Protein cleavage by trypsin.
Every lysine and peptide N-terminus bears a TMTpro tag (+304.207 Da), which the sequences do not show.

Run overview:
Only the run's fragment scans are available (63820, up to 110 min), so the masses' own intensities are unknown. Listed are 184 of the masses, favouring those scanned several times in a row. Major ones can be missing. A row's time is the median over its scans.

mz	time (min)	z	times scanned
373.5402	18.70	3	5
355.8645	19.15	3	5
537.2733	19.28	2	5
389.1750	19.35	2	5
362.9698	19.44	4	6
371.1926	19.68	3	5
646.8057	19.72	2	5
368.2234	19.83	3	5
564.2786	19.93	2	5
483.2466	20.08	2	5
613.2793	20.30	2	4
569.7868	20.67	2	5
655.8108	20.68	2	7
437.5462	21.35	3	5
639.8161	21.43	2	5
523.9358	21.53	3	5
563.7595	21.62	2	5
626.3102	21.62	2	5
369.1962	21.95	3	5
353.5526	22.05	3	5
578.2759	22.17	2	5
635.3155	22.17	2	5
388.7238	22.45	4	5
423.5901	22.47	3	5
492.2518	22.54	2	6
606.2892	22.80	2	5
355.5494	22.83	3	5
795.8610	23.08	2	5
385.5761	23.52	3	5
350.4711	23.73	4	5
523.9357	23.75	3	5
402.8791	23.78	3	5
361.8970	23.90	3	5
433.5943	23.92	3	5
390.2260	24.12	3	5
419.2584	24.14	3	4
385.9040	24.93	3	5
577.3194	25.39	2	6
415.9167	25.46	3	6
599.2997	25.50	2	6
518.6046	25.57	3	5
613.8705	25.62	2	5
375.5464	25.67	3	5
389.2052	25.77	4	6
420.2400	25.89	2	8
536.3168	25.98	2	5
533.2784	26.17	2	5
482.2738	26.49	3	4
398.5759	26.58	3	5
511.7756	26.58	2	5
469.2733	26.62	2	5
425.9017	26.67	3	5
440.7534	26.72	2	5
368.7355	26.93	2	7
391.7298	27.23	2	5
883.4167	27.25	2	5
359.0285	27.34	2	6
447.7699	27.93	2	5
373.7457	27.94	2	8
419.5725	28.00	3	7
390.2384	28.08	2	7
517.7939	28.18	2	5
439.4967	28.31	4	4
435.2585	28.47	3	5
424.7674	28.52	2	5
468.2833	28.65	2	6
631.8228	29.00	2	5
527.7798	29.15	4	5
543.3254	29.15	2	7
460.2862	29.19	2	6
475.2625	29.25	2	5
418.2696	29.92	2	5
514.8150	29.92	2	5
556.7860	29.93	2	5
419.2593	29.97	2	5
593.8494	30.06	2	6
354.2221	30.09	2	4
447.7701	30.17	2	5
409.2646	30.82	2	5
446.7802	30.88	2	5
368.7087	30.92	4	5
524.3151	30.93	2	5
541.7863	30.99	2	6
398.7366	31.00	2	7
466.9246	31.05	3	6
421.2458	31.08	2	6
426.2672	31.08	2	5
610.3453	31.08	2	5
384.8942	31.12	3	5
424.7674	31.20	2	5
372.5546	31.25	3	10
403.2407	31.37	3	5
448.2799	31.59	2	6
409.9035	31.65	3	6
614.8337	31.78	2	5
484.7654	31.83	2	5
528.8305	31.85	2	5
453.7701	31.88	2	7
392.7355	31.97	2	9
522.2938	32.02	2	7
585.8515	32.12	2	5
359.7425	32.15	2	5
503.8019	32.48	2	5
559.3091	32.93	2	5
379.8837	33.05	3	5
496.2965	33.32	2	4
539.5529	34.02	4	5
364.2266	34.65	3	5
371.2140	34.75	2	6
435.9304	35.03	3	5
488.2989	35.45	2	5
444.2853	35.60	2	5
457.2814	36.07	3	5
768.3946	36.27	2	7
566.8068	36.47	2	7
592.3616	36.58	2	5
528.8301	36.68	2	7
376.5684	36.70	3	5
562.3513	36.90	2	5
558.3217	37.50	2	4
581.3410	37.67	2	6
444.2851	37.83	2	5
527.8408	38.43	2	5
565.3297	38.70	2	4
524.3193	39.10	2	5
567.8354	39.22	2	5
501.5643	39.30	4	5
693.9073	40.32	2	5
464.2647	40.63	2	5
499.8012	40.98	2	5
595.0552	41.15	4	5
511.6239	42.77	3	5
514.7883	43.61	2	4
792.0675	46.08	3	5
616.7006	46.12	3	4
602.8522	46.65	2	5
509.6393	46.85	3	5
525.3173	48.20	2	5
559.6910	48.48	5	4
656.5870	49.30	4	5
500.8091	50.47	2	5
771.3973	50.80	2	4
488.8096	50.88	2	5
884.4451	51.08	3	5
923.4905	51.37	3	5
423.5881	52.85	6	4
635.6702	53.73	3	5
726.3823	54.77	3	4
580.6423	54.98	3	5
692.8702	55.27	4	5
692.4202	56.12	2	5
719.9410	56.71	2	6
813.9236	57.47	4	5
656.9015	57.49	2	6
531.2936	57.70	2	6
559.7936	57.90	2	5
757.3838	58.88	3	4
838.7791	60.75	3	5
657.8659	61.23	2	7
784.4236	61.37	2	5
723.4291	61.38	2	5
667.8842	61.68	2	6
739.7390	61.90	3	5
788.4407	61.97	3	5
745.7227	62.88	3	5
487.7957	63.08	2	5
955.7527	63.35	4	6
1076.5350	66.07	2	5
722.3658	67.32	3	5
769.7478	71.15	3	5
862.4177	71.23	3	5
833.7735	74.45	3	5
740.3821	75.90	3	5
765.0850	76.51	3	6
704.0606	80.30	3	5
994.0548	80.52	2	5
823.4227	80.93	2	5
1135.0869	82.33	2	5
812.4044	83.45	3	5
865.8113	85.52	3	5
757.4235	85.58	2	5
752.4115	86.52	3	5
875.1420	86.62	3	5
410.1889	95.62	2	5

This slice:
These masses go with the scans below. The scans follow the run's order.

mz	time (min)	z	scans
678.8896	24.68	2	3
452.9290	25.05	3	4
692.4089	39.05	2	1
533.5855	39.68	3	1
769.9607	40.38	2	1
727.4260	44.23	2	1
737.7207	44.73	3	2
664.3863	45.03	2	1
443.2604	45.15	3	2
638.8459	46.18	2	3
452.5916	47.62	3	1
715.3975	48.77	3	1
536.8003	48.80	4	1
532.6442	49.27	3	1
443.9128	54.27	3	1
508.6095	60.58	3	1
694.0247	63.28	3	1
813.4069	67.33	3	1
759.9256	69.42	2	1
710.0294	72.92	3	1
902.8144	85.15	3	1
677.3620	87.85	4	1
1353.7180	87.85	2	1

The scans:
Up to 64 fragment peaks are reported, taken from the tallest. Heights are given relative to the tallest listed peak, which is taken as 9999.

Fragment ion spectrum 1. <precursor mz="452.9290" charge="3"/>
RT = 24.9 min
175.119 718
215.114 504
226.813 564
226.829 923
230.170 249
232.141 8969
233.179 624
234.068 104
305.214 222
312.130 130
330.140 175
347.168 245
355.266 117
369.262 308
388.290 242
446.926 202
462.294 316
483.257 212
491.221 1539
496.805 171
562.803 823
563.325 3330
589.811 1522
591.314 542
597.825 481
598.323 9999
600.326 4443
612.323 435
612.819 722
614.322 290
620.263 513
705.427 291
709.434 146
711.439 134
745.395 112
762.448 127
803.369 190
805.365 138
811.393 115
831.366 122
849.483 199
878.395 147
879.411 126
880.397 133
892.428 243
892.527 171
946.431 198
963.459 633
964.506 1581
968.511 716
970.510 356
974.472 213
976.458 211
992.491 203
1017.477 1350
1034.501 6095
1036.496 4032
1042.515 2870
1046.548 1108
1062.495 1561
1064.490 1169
Fragment ions:
m/z 175.119: y1
m/z 232.141: y2
m/z 347.168: y3
m/z 491.221: y5
m/z 620.263: y6
m/z 369.262: b1++
m/z 462.294: b3++
m/z 563.325: b5++
m/z 215.114: y2-NH3
m/z 330.140: y3-NH3
m/z 496.805: b4-H2O++
m/z 446.926: p-H2O+++
m/z 305.214: intact tag
Likeliest peptide: KEGSDGR
Match confidence: 99%
Could also be: none in contention

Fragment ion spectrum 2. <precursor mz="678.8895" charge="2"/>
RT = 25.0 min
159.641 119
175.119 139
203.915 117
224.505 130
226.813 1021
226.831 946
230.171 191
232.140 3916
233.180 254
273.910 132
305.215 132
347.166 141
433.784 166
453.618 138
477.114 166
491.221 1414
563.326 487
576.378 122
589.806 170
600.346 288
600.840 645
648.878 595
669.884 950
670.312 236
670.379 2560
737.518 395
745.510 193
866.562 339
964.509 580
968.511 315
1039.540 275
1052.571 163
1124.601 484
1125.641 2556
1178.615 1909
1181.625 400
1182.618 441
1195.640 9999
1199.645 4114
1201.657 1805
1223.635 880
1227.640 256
The same neutral mass as scan 1, at another charge and at about the same time. The peaks in common include scan 1's b5++, y1, y2, y3 and y5.
Fragment ions:
m/z 175.119: y1
m/z 232.140: y2
m/z 347.166: y3
m/z 491.221: y5
m/z 737.518: b1
m/z 866.562: b2
m/z 1125.641: b5
m/z 563.326: b5++
m/z 669.884: p-H2O++
m/z 670.379: p-NH3++
m/z 305.215: intact tag
Likeliest peptide: KEGSDGR
Match confidence: 95%
Could also be: none in contention

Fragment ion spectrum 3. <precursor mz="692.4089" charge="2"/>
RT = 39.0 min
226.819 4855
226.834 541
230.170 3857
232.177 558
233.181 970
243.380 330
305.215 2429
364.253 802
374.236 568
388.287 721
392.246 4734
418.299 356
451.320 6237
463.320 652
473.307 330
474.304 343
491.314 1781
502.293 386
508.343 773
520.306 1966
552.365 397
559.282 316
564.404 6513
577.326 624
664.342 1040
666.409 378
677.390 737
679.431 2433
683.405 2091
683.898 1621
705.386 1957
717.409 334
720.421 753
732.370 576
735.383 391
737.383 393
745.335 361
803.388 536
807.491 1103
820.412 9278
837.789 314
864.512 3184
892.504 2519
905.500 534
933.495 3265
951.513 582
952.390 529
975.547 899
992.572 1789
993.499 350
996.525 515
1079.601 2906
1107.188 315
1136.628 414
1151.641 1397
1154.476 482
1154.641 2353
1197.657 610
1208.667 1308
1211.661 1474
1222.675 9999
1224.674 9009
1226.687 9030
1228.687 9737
Fragment ions:
m/z 451.320: y1
m/z 564.404: y2
m/z 679.431: y3
m/z 807.491: y4
m/z 864.512: y5
m/z 992.572: y6
m/z 392.246: b1
m/z 520.306: b2
m/z 577.326: b3
m/z 705.386: b4
m/z 820.412: b5
m/z 933.495: b6
m/z 975.547: y6-NH3
m/z 502.293: b2-H2O
m/z 803.388: b5-NH3
m/z 364.253: a1
m/z 677.390: a4
m/z 905.500: a6
m/z 683.405: p-H2O++
m/z 683.898: p-NH3++
m/z 305.215: intact tag
Likeliest peptide: SQGQDLK
Match confidence: 99%
Could also be: none in contention

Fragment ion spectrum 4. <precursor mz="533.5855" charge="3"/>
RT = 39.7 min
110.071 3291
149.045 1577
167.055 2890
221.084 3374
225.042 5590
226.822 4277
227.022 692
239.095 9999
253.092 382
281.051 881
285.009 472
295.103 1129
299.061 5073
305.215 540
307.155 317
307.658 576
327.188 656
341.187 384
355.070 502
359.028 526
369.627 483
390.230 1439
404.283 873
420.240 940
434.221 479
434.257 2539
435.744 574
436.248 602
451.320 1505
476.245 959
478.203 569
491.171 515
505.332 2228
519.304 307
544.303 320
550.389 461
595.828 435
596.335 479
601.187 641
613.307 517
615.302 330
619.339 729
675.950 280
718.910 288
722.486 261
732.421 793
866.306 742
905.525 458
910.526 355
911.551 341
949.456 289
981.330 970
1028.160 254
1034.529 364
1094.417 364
Fragment ions: none made
Likeliest peptide: none found
Seems to contain ions of: EQGLHFYAAGHHATER, 4+, precursor 532.77. Ions: y4 476.245, y5 613.307, b3 619.339, b4 732.421, y9 949.456

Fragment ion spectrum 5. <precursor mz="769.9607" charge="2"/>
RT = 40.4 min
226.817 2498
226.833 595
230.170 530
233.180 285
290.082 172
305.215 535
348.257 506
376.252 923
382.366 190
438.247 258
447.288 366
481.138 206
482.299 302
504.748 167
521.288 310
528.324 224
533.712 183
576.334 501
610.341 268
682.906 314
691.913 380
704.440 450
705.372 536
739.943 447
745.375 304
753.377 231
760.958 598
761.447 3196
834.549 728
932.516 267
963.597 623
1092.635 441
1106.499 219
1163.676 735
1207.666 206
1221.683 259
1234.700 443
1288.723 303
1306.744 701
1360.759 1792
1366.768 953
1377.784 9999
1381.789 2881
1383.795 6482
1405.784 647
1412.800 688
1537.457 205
Fragment ions:
m/z 834.549: y4
m/z 963.597: y5
m/z 482.299: y5++
m/z 1092.635: y6
m/z 1163.676: y7
m/z 376.252: b1
m/z 447.288: b2
m/z 576.334: b3
m/z 705.372: b4
m/z 932.516: b6
m/z 682.906: b7++
m/z 704.440: y3-NH3
m/z 348.257: a1
m/z 760.958: p-H2O++
m/z 761.447: p-NH3++
m/z 305.215: intact tag
Likeliest peptide: AAEELNKR
Match confidence: 99%
Could also be: none in contention

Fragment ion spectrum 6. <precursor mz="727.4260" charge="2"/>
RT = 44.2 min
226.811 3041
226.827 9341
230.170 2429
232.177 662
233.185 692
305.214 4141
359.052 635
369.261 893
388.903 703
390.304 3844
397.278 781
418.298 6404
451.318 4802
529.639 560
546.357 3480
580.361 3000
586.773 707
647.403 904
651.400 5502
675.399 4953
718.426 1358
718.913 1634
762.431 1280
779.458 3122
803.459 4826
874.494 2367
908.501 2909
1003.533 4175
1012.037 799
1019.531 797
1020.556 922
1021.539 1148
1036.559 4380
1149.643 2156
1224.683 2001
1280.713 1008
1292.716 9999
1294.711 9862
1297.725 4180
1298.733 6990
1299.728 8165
Fragment ions:
m/z 451.318: y1
m/z 580.361: y2
m/z 651.400: y3
m/z 779.458: y4
m/z 908.501: y5
m/z 1036.559: y6
m/z 418.298: b1
m/z 546.357: b2
m/z 675.399: b3
m/z 803.459: b4
m/z 874.494: b5
m/z 1003.533: b6
m/z 762.431: y4-NH3
m/z 1019.531: y6-NH3
m/z 390.304: a1
m/z 647.403: a3
m/z 718.426: p-H2O++
m/z 718.913: p-NH3++
m/z 305.214: intact tag
Likeliest peptide: LQEQAEK
Match confidence: 99%
Could also be: none in contention

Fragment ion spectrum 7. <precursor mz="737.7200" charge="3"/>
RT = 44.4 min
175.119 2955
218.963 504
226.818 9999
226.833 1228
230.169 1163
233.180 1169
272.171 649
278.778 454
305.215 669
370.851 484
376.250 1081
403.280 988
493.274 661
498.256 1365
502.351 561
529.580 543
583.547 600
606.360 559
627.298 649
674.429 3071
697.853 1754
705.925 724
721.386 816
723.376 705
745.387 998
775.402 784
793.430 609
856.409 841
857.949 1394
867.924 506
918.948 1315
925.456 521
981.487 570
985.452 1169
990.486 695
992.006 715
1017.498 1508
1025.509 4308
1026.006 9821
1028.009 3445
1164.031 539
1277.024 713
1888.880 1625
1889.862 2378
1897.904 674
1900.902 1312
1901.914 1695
Fragment ions:
m/z 175.119: y1
m/z 498.256: y3
m/z 627.298: y4
m/z 856.409: y6
m/z 985.452: y7
m/z 867.924: y11++
m/z 376.250: b1
m/z 305.215: intact tag
Likeliest peptide: ATGEMKEQTEWHR
Match confidence: 90%
Could also be: none in contention

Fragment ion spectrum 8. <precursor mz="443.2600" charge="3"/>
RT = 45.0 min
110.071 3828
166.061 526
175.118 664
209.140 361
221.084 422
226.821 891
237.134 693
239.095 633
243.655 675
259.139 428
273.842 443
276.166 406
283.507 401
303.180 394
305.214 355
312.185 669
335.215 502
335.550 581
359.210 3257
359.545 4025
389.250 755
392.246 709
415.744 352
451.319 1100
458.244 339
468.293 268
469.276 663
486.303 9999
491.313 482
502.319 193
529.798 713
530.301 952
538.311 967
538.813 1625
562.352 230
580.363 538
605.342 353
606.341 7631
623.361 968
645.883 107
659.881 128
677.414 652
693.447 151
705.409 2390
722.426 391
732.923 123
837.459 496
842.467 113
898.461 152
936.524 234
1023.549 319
Fragment ions:
m/z 175.118: y1
m/z 276.166: y2
m/z 389.250: y3
m/z 486.303: y4
m/z 243.655: y4++
m/z 623.361: y5
m/z 312.185: y5++
m/z 722.426: y6
m/z 837.459: y7
m/z 936.524: y8
m/z 392.246: b1
m/z 491.313: b2
m/z 606.341: b3
m/z 705.409: b4
m/z 842.467: b5
m/z 259.139: y2-NH3
m/z 468.293: y4-H2O
m/z 469.276: y4-NH3
m/z 303.180: y5-H2O++
m/z 677.414: a4
m/z 209.140: int VH-CO
m/z 237.134: int VH
m/z 110.071: H immonium
m/z 305.214: intact tag
Likeliest peptide: SVDVHPLTR
Match confidence: 99%
Could also be: none in contention

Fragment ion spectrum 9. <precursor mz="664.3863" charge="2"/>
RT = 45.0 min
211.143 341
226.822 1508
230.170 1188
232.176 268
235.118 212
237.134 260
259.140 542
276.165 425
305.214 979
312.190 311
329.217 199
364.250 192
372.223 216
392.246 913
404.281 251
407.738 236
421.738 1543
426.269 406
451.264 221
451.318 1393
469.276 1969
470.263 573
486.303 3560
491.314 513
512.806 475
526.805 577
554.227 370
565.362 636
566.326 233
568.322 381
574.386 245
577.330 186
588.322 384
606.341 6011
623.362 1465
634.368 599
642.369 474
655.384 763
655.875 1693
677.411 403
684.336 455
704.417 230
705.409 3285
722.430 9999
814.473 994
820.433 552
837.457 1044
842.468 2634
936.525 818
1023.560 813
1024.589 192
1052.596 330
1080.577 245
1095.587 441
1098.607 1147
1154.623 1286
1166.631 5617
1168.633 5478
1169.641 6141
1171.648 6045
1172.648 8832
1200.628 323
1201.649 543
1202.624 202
The same neutral mass as scan 8, in a different charge state and at about the same time. Recurring here: scan 8's b4, b5, y2, y4, y5, y6, y7 and y8.
Fragment ions:
m/z 276.165: y2
m/z 486.303: y4
m/z 623.362: y5
m/z 722.430: y6
m/z 837.457: y7
m/z 936.525: y8
m/z 392.246: b1
m/z 491.314: b2
m/z 606.341: b3
m/z 705.409: b4
m/z 842.468: b5
m/z 421.738: b5++
m/z 470.263: b6++
m/z 1052.596: b7
m/z 526.805: b7++
m/z 577.330: b8++
m/z 259.140: y2-NH3
m/z 372.223: y3-NH3
m/z 469.276: y4-NH3
m/z 704.417: y6-H2O
m/z 820.433: y7-NH3
m/z 568.322: b8-H2O++
m/z 364.250: a1
m/z 677.411: a4
m/z 814.473: a5
m/z 655.384: p-H2O++
m/z 655.875: p-NH3++
m/z 211.143: int PL
m/z 235.118: int HP
m/z 237.134: int VH
m/z 312.190: int PLT
m/z 305.214: intact tag
Likeliest peptide: SVDVHPLTR
Match confidence: 99%
Could also be: none in contention

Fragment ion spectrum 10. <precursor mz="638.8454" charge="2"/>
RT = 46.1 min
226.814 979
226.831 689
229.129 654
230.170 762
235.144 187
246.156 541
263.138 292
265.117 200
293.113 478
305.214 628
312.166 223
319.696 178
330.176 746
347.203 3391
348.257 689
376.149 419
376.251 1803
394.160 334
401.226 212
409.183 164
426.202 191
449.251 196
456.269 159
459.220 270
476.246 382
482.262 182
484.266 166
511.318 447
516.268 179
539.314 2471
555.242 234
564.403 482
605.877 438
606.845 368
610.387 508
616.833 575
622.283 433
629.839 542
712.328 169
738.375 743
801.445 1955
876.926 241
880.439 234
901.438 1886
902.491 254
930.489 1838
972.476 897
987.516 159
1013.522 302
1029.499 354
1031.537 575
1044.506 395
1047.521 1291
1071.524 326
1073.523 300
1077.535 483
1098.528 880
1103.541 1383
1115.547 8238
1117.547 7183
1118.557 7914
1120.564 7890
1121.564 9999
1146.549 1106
Fragment ions:
m/z 246.156: y2
m/z 347.203: y3
m/z 476.246: y4
m/z 738.375: y6
m/z 901.438: y7
m/z 376.251: b1
m/z 539.314: b2
m/z 801.445: b4
m/z 930.489: b5
m/z 1031.537: b6
m/z 229.129: y2-NH3
m/z 330.176: y3-NH3
m/z 459.220: y4-NH3
m/z 622.283: y5-NH3
m/z 1013.522: b6-H2O
m/z 348.257: a1
m/z 511.318: a2
m/z 610.387: a3
m/z 902.491: a5
m/z 629.839: p-H2O++
m/z 376.149: int YET-H2O
m/z 394.160: int YET
m/z 426.202: int YVY
m/z 555.242: int YVYE
m/z 305.214: intact tag
Likeliest peptide: AYVYETAR
Match confidence: 99%
Could also be: none in contention

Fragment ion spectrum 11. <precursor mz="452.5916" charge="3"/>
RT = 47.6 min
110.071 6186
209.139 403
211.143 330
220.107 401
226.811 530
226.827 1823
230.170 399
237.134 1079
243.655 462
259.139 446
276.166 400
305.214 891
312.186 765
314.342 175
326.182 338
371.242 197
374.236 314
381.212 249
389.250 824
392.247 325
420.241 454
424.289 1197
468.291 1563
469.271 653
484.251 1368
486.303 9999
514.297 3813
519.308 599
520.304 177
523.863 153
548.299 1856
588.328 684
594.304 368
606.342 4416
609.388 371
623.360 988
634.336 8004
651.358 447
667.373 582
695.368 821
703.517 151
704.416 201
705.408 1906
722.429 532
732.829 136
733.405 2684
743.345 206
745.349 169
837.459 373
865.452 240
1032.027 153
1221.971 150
Relative to scan 8, this peptide measures about 27.99 Da heavier. Shared peaks include that scan's y2, y3, y4, y4++, y5, y5++, y6 and y7. Moved by the same mass: that scan's b1 to 420.241, b2 to 519.308, b3 to 634.336, b4 to 733.405.
Fragment ions:
m/z 276.166: y2
m/z 389.250: y3
m/z 486.303: y4
m/z 243.655: y4++
m/z 623.360: y5
m/z 312.186: y5++
m/z 722.429: y6
m/z 837.459: y7
m/z 420.241: b1
m/z 519.308: b2
m/z 634.336: b3
m/z 733.405: b4
m/z 259.139: y2-NH3
m/z 371.242: y3-H2O
m/z 468.291: y4-H2O
m/z 704.416: y6-H2O
m/z 705.408: y6-NH3
m/z 392.247: a1
m/z 606.342: a3
m/z 209.139: int VH-CO
m/z 211.143: int PL
m/z 237.134: int VH
m/z 110.071: H immonium
m/z 305.214: intact tag
Likeliest peptide: S(+27.99)VDVHPLTR
Match confidence: 80%
Could also be: other 20%

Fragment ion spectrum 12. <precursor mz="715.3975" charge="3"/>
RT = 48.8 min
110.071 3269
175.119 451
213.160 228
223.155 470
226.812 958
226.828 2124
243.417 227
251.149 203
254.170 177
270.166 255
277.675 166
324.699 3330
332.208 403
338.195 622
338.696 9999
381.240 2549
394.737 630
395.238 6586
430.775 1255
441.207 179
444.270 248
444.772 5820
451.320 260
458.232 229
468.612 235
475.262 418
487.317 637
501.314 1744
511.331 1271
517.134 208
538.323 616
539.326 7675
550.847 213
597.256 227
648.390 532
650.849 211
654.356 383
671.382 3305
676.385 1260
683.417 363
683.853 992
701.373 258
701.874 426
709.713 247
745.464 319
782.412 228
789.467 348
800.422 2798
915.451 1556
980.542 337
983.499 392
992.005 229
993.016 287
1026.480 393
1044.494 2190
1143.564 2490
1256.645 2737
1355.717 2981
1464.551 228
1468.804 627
Fragment ions:
m/z 175.119: y1
m/z 475.262: y4
m/z 671.382: y6
m/z 800.422: y7
m/z 915.451: y8
m/z 458.232: y8++
m/z 1044.494: y9
m/z 1143.564: y10
m/z 1256.645: y11
m/z 1355.717: y12
m/z 1468.804: y13
m/z 539.326: b2
m/z 270.166: b2++
m/z 676.385: b3
m/z 338.696: b3++
m/z 789.467: b4
m/z 395.238: b4++
m/z 444.772: b5++
m/z 501.314: b6++
m/z 550.847: b7++
m/z 654.356: y6-NH3
m/z 782.412: y7-H2O
m/z 1026.480: y9-H2O
m/z 511.331: a2
m/z 648.390: a3
m/z 213.160: int IV
m/z 223.155: int HI-CO
m/z 251.149: int HI
m/z 110.071: H immonium
Likeliest peptide: PHHIVIVEDEPVTQAR
Match confidence: 99%
Could also be: none in contention

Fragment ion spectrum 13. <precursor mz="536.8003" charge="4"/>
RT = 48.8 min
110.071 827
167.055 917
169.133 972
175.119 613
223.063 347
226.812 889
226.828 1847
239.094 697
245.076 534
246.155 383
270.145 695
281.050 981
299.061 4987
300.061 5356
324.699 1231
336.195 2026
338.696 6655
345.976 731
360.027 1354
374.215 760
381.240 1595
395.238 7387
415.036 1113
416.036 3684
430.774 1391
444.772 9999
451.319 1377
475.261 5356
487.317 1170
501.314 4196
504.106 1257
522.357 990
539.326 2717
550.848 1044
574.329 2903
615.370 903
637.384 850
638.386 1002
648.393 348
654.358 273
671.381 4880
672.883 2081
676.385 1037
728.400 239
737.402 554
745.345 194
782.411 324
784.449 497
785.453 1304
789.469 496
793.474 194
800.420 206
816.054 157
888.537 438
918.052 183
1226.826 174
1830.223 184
The same neutral mass as scan 12, in a different charge state and at about the same time. Recurring here: scan 12's b4++, b5++, b6++, b7++, y1, y4, y6 and y7.
Fragment ions:
m/z 175.119: y1
m/z 246.155: y2
m/z 374.215: y3
m/z 475.261: y4
m/z 574.329: y5
m/z 671.381: y6
m/z 336.195: y6++
m/z 800.420: y7
m/z 539.326: b2
m/z 676.385: b3
m/z 338.696: b3++
m/z 789.469: b4
m/z 395.238: b4++
m/z 888.537: b5
m/z 444.772: b5++
m/z 501.314: b6++
m/z 550.848: b7++
m/z 615.370: b8++
m/z 672.883: b9++
m/z 737.402: b10++
m/z 654.358: y6-NH3
m/z 782.411: y7-H2O
m/z 728.400: b10-H2O++
m/z 648.393: a3
m/z 245.076: int ED
m/z 110.071: H immonium
Likeliest peptide: PHHIVIVEDEPVTQAR
Match confidence: 99%
Could also be: none in contention

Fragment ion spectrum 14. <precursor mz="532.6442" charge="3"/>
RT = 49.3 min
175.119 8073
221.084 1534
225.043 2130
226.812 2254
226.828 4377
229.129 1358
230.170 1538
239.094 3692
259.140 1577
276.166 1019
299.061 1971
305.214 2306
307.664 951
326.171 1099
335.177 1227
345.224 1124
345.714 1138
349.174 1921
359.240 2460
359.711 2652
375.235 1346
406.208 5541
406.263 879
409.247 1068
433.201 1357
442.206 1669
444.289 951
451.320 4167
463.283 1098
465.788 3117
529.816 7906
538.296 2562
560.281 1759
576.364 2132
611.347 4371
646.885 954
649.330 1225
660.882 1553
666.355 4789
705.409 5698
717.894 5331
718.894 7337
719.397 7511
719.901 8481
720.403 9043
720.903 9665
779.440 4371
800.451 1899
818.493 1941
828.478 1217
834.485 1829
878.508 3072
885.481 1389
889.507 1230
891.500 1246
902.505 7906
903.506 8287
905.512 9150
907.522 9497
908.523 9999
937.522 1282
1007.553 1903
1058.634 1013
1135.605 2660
Fragment ions:
m/z 175.119: y1
m/z 276.166: y2
m/z 375.235: y3
m/z 538.296: y4
m/z 666.355: y5
m/z 779.440: y6
m/z 878.508: y7
m/z 1007.553: y8
m/z 1135.605: y9
m/z 359.711: b3++
m/z 409.247: b4++
m/z 465.788: b5++
m/z 1058.634: b6
m/z 529.816: b6++
m/z 611.347: b7++
m/z 660.882: b8++
m/z 259.140: y2-NH3
m/z 649.330: y5-NH3
m/z 800.451: b4-NH3
m/z 305.214: intact tag
Likeliest peptide: RQEVIQYVTR
Match confidence: 99%
Could also be: none in contention

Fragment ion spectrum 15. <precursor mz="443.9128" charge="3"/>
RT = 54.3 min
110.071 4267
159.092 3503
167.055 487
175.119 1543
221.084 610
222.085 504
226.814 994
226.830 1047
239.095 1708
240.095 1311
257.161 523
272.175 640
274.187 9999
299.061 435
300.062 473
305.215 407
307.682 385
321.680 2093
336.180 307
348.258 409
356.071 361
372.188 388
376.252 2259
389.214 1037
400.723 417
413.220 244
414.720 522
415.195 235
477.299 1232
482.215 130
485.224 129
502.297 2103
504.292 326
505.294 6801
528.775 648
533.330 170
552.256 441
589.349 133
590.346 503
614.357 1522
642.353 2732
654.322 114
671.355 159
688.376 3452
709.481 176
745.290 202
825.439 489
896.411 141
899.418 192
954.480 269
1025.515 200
Fragment ions: none made
Likeliest peptide: unidentified

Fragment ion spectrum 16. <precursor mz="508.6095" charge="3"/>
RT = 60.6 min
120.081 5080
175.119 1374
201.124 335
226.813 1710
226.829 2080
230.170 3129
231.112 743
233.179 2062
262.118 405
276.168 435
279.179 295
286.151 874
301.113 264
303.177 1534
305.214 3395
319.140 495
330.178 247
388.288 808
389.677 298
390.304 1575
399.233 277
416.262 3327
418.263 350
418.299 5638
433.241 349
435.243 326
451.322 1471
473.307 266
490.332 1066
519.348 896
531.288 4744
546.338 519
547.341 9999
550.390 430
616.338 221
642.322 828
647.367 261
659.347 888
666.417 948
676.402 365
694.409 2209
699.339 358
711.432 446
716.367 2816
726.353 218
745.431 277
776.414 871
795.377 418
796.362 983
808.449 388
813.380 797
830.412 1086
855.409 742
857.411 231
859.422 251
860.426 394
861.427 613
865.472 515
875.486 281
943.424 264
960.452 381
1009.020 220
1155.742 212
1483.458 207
Fragment ions:
m/z 175.119: y1
m/z 303.177: y2
m/z 416.262: y3
m/z 531.288: y4
m/z 659.347: y5
m/z 330.178: y5++
m/z 716.367: y6
m/z 830.412: y7
m/z 418.299: b1
m/z 547.341: b2
m/z 694.409: b3
m/z 808.449: b4
m/z 865.472: b5
m/z 286.151: y2-NH3
m/z 399.233: y3-NH3
m/z 642.322: y5-NH3
m/z 699.339: y6-NH3
m/z 813.380: y7-NH3
m/z 960.452: y8-NH3
m/z 676.402: b3-H2O
m/z 390.304: a1
m/z 519.348: a2
m/z 666.417: a3
m/z 262.118: int FN
m/z 301.113: int GQD
m/z 319.140: int FNG
m/z 120.081: F immonium
m/z 305.214: intact tag
Likeliest peptide: LEFNGQDLQR
Match confidence: 99%
Could also be: none in contention

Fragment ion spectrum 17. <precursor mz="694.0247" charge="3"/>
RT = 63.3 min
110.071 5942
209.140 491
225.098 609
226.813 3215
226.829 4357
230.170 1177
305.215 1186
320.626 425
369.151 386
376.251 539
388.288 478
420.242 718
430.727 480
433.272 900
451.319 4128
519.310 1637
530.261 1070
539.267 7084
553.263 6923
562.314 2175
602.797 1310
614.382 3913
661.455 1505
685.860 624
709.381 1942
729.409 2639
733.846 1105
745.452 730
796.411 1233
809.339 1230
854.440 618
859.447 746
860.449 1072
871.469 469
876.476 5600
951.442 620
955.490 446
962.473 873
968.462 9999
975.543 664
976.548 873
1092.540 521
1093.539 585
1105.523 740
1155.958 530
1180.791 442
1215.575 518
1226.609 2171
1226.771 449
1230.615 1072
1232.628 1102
Fragment ions:
m/z 451.319: y1
m/z 614.382: y2
m/z 729.409: y3
m/z 876.476: y4
m/z 975.543: y5
m/z 433.272: b1
m/z 562.314: b2
m/z 709.381: b3
m/z 796.411: b4
m/z 968.462: b6
m/z 1105.523: b7
m/z 553.263: b7++
m/z 602.797: b8++
m/z 733.846: b10++
m/z 859.447: y4-NH3
m/z 951.442: b6-NH3
m/z 110.071: H immonium
m/z 305.215: intact tag
Likeliest peptide: QEFSGDHVFDYK
Match confidence: 99%
Could also be: none in contention

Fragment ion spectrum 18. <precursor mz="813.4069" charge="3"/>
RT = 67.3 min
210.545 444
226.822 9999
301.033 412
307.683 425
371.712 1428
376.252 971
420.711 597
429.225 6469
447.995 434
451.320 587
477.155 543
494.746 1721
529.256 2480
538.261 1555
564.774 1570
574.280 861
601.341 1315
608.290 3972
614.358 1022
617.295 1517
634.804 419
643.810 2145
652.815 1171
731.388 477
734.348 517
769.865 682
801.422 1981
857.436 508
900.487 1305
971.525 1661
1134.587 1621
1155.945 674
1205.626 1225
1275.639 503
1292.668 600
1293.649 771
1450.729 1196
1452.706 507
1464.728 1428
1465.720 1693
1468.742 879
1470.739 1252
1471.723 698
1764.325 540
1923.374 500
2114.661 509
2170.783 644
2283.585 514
Fragment ions:
m/z 601.341: y5
m/z 801.422: y7
m/z 900.487: y8
m/z 971.525: y9
m/z 1134.587: y10
m/z 1205.626: y11
m/z 1292.668: y12
m/z 1450.729: y14
m/z 376.252: b1
m/z 614.358: b3
m/z 307.683: b3++
m/z 371.712: b4++
m/z 857.436: b5
m/z 429.225: b5++
m/z 494.746: b6++
m/z 538.261: b7++
m/z 617.295: b9++
m/z 652.815: b10++
m/z 734.348: b11++
m/z 769.865: b12++
m/z 1275.639: y12-NH3
m/z 420.711: b5-NH3++
m/z 529.256: b7-H2O++
m/z 564.774: b8-H2O++
m/z 608.290: b9-H2O++
m/z 643.810: b10-H2O++
Likeliest peptide: ATHQDMSASAYAVAEQALNR
Match confidence: 99%
Could also be: none in contention

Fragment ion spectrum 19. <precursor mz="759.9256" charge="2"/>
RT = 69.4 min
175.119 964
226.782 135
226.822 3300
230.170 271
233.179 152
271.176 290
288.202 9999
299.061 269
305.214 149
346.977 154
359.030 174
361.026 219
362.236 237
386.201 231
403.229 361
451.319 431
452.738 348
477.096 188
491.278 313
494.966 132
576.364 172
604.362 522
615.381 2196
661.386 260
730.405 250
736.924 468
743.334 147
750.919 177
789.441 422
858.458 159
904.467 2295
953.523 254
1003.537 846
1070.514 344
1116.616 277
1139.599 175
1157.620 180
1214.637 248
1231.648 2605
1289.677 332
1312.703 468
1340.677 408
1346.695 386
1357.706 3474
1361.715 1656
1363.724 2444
Fragment ions:
m/z 175.119: y1
m/z 288.202: y2
m/z 403.229: y3
m/z 730.405: y6
m/z 858.458: y7
m/z 661.386: b3
m/z 789.441: b4
m/z 1116.616: b7
m/z 1231.648: b8
m/z 271.176: y2-NH3
m/z 386.201: y3-NH3
m/z 750.919: p-H2O++
m/z 305.214: intact tag
Likeliest peptide: IENQIVDDLR
Match confidence: 80%
Could also be: other 20%

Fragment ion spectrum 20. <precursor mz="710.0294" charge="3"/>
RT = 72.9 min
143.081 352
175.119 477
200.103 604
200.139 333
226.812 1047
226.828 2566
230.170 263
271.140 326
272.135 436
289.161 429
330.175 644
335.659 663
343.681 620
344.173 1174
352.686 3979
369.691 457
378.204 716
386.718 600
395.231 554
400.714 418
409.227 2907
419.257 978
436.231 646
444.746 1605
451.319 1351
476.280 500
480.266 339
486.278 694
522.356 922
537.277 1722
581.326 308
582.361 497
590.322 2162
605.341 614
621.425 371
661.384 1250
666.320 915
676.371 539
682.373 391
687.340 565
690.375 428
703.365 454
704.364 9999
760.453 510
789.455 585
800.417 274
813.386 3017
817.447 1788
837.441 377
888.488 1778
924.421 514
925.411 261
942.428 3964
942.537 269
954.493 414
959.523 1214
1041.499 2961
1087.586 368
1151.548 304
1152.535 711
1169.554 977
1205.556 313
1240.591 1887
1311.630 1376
Fragment ions:
m/z 175.119: y1
m/z 289.161: y2
m/z 436.231: y3
m/z 537.277: y4
m/z 666.320: y5
m/z 813.386: y6
m/z 942.428: y7
m/z 1041.499: y8
m/z 1169.554: y9
m/z 1240.591: y10
m/z 1311.630: y11
m/z 419.257: b1
m/z 476.280: b2
m/z 590.322: b3
m/z 704.364: b4
m/z 817.447: b5
m/z 888.488: b6
m/z 959.523: b7
m/z 1087.586: b8
m/z 272.135: y2-NH3
m/z 924.421: y7-H2O
m/z 925.411: y7-NH3
m/z 1151.548: y9-H2O
m/z 1152.535: y9-NH3
m/z 687.340: b4-NH3
m/z 800.417: b5-NH3
m/z 676.371: a4
m/z 789.455: a5
m/z 143.081: int AA
m/z 200.103: int AQ
m/z 271.140: int AAQ
Likeliest peptide: NGNNLAAQVEFETFNR
Match confidence: 99%
Could also be: none in contention

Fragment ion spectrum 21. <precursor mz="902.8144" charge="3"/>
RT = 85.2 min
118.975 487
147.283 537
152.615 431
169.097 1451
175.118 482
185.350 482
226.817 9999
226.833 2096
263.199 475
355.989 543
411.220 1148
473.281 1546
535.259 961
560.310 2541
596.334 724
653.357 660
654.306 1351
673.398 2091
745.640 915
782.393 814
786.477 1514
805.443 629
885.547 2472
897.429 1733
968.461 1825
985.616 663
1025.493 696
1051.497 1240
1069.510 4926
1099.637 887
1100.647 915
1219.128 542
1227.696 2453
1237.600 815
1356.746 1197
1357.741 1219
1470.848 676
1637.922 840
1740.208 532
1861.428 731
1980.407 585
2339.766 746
Fragment ions:
m/z 175.118: y1
m/z 473.281: y5
m/z 560.310: y6
m/z 673.398: y7
m/z 786.477: y8
m/z 885.547: y9
m/z 1099.637: y11
m/z 1227.696: y13
m/z 1356.746: y14
m/z 1637.922: y17
m/z 596.334: b3
m/z 653.357: b4
m/z 782.393: b5
m/z 897.429: b6
m/z 968.461: b7
m/z 1069.510: b8
m/z 1237.600: b10
m/z 1051.497: b8-H2O
m/z 169.097: int PA
m/z 411.220: int PALE
m/z 1100.647: y11 13C
m/z 1357.741: y14 13C
Likeliest peptide: GFSGEDATPALEGADVVLISAGVAR
Match confidence: 99%
Could also be: none in contention

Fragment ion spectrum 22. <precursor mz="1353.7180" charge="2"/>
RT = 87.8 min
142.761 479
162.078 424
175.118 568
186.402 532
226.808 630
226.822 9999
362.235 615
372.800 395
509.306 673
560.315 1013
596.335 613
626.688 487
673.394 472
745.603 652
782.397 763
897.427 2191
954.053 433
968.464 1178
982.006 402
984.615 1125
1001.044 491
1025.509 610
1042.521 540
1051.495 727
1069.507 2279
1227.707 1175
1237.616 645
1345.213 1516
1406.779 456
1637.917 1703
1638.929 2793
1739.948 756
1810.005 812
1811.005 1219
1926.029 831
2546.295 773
The same neutral mass as scan 21, in a different charge state, but 3 min later. Recurring here: scan 21's b7, b8, b10, y1, y6, y7, y13 and y17.
Fragment ions:
m/z 175.118: y1
m/z 560.315: y6
m/z 673.394: y7
m/z 984.615: y10
m/z 1227.707: y13
m/z 1637.917: y17
m/z 1810.005: y19
m/z 362.235: b1
m/z 509.306: b2
m/z 596.335: b3
m/z 782.397: b5
m/z 897.427: b6
m/z 968.464: b7
m/z 1069.507: b8
m/z 1237.616: b10
m/z 1051.495: b8-H2O
m/z 1345.213: p-NH3++
m/z 1638.929: y17 13C
m/z 1811.005: y19 13C
Likeliest peptide: GFSGEDATPALEGADVVLISAGVAR
Match confidence: 99%
Could also be: none in contention

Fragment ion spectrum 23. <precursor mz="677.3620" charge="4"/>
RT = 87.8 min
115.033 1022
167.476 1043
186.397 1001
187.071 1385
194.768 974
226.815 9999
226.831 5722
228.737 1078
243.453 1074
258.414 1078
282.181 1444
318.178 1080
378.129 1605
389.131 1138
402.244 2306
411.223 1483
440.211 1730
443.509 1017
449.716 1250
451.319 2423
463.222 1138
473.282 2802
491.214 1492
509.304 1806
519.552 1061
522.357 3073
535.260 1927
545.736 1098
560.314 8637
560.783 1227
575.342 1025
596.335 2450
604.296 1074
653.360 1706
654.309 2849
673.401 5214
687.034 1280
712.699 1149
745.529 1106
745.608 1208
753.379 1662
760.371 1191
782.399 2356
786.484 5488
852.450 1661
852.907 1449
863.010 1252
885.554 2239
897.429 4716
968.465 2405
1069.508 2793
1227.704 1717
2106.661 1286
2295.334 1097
Same neutral mass as scan 21, in a different charge state, but 3 min later. Recurring here: that scan's b7, b8, y5, y6, y7, y8, y9 and y13.
Fragment ions:
m/z 402.244: y4
m/z 473.282: y5
m/z 560.314: y6
m/z 673.401: y7
m/z 786.484: y8
m/z 885.554: y9
m/z 1227.704: y13
m/z 509.304: b2
m/z 596.335: b3
m/z 653.360: b4
m/z 782.399: b5
m/z 897.429: b6
m/z 968.465: b7
m/z 1069.508: b8
m/z 187.071: int GE
m/z 282.181: int PAL
m/z 389.131: int SGED
m/z 411.223: int PALE
Likeliest peptide: GFSGEDATPALEGADVVLISAGVAR
Match confidence: 99%
Could also be: none in contention

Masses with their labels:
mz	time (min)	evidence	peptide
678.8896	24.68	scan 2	KEGSDGR
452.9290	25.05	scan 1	KEGSDGR
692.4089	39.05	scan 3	SQGQDLK
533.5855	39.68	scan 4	unknown
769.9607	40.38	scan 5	AAEELNKR
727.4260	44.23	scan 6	LQEQAEK
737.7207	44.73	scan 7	ATGEMKEQTEWHR
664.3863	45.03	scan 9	SVDVHPLTR
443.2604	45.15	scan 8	SVDVHPLTR
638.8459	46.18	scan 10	AYVYETAR
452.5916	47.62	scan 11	S(+27.99)VDVHPLTR (uncertain)
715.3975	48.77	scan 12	PHHIVIVEDEPVTQAR
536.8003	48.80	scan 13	PHHIVIVEDEPVTQAR
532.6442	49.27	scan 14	RQEVIQYVTR
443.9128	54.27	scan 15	unknown
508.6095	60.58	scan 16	LEFNGQDLQR
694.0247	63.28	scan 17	QEFSGDHVFDYK
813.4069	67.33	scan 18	ATHQDMSASAYAVAEQALNR
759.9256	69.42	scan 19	IENQIVDDLR (uncertain)
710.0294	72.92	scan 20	NGNNLAAQVEFETFNR
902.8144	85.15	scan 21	GFSGEDATPALEGADVVLISAGVAR
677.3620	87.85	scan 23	GFSGEDATPALEGADVVLISAGVAR
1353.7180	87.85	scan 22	GFSGEDATPALEGADVVLISAGVAR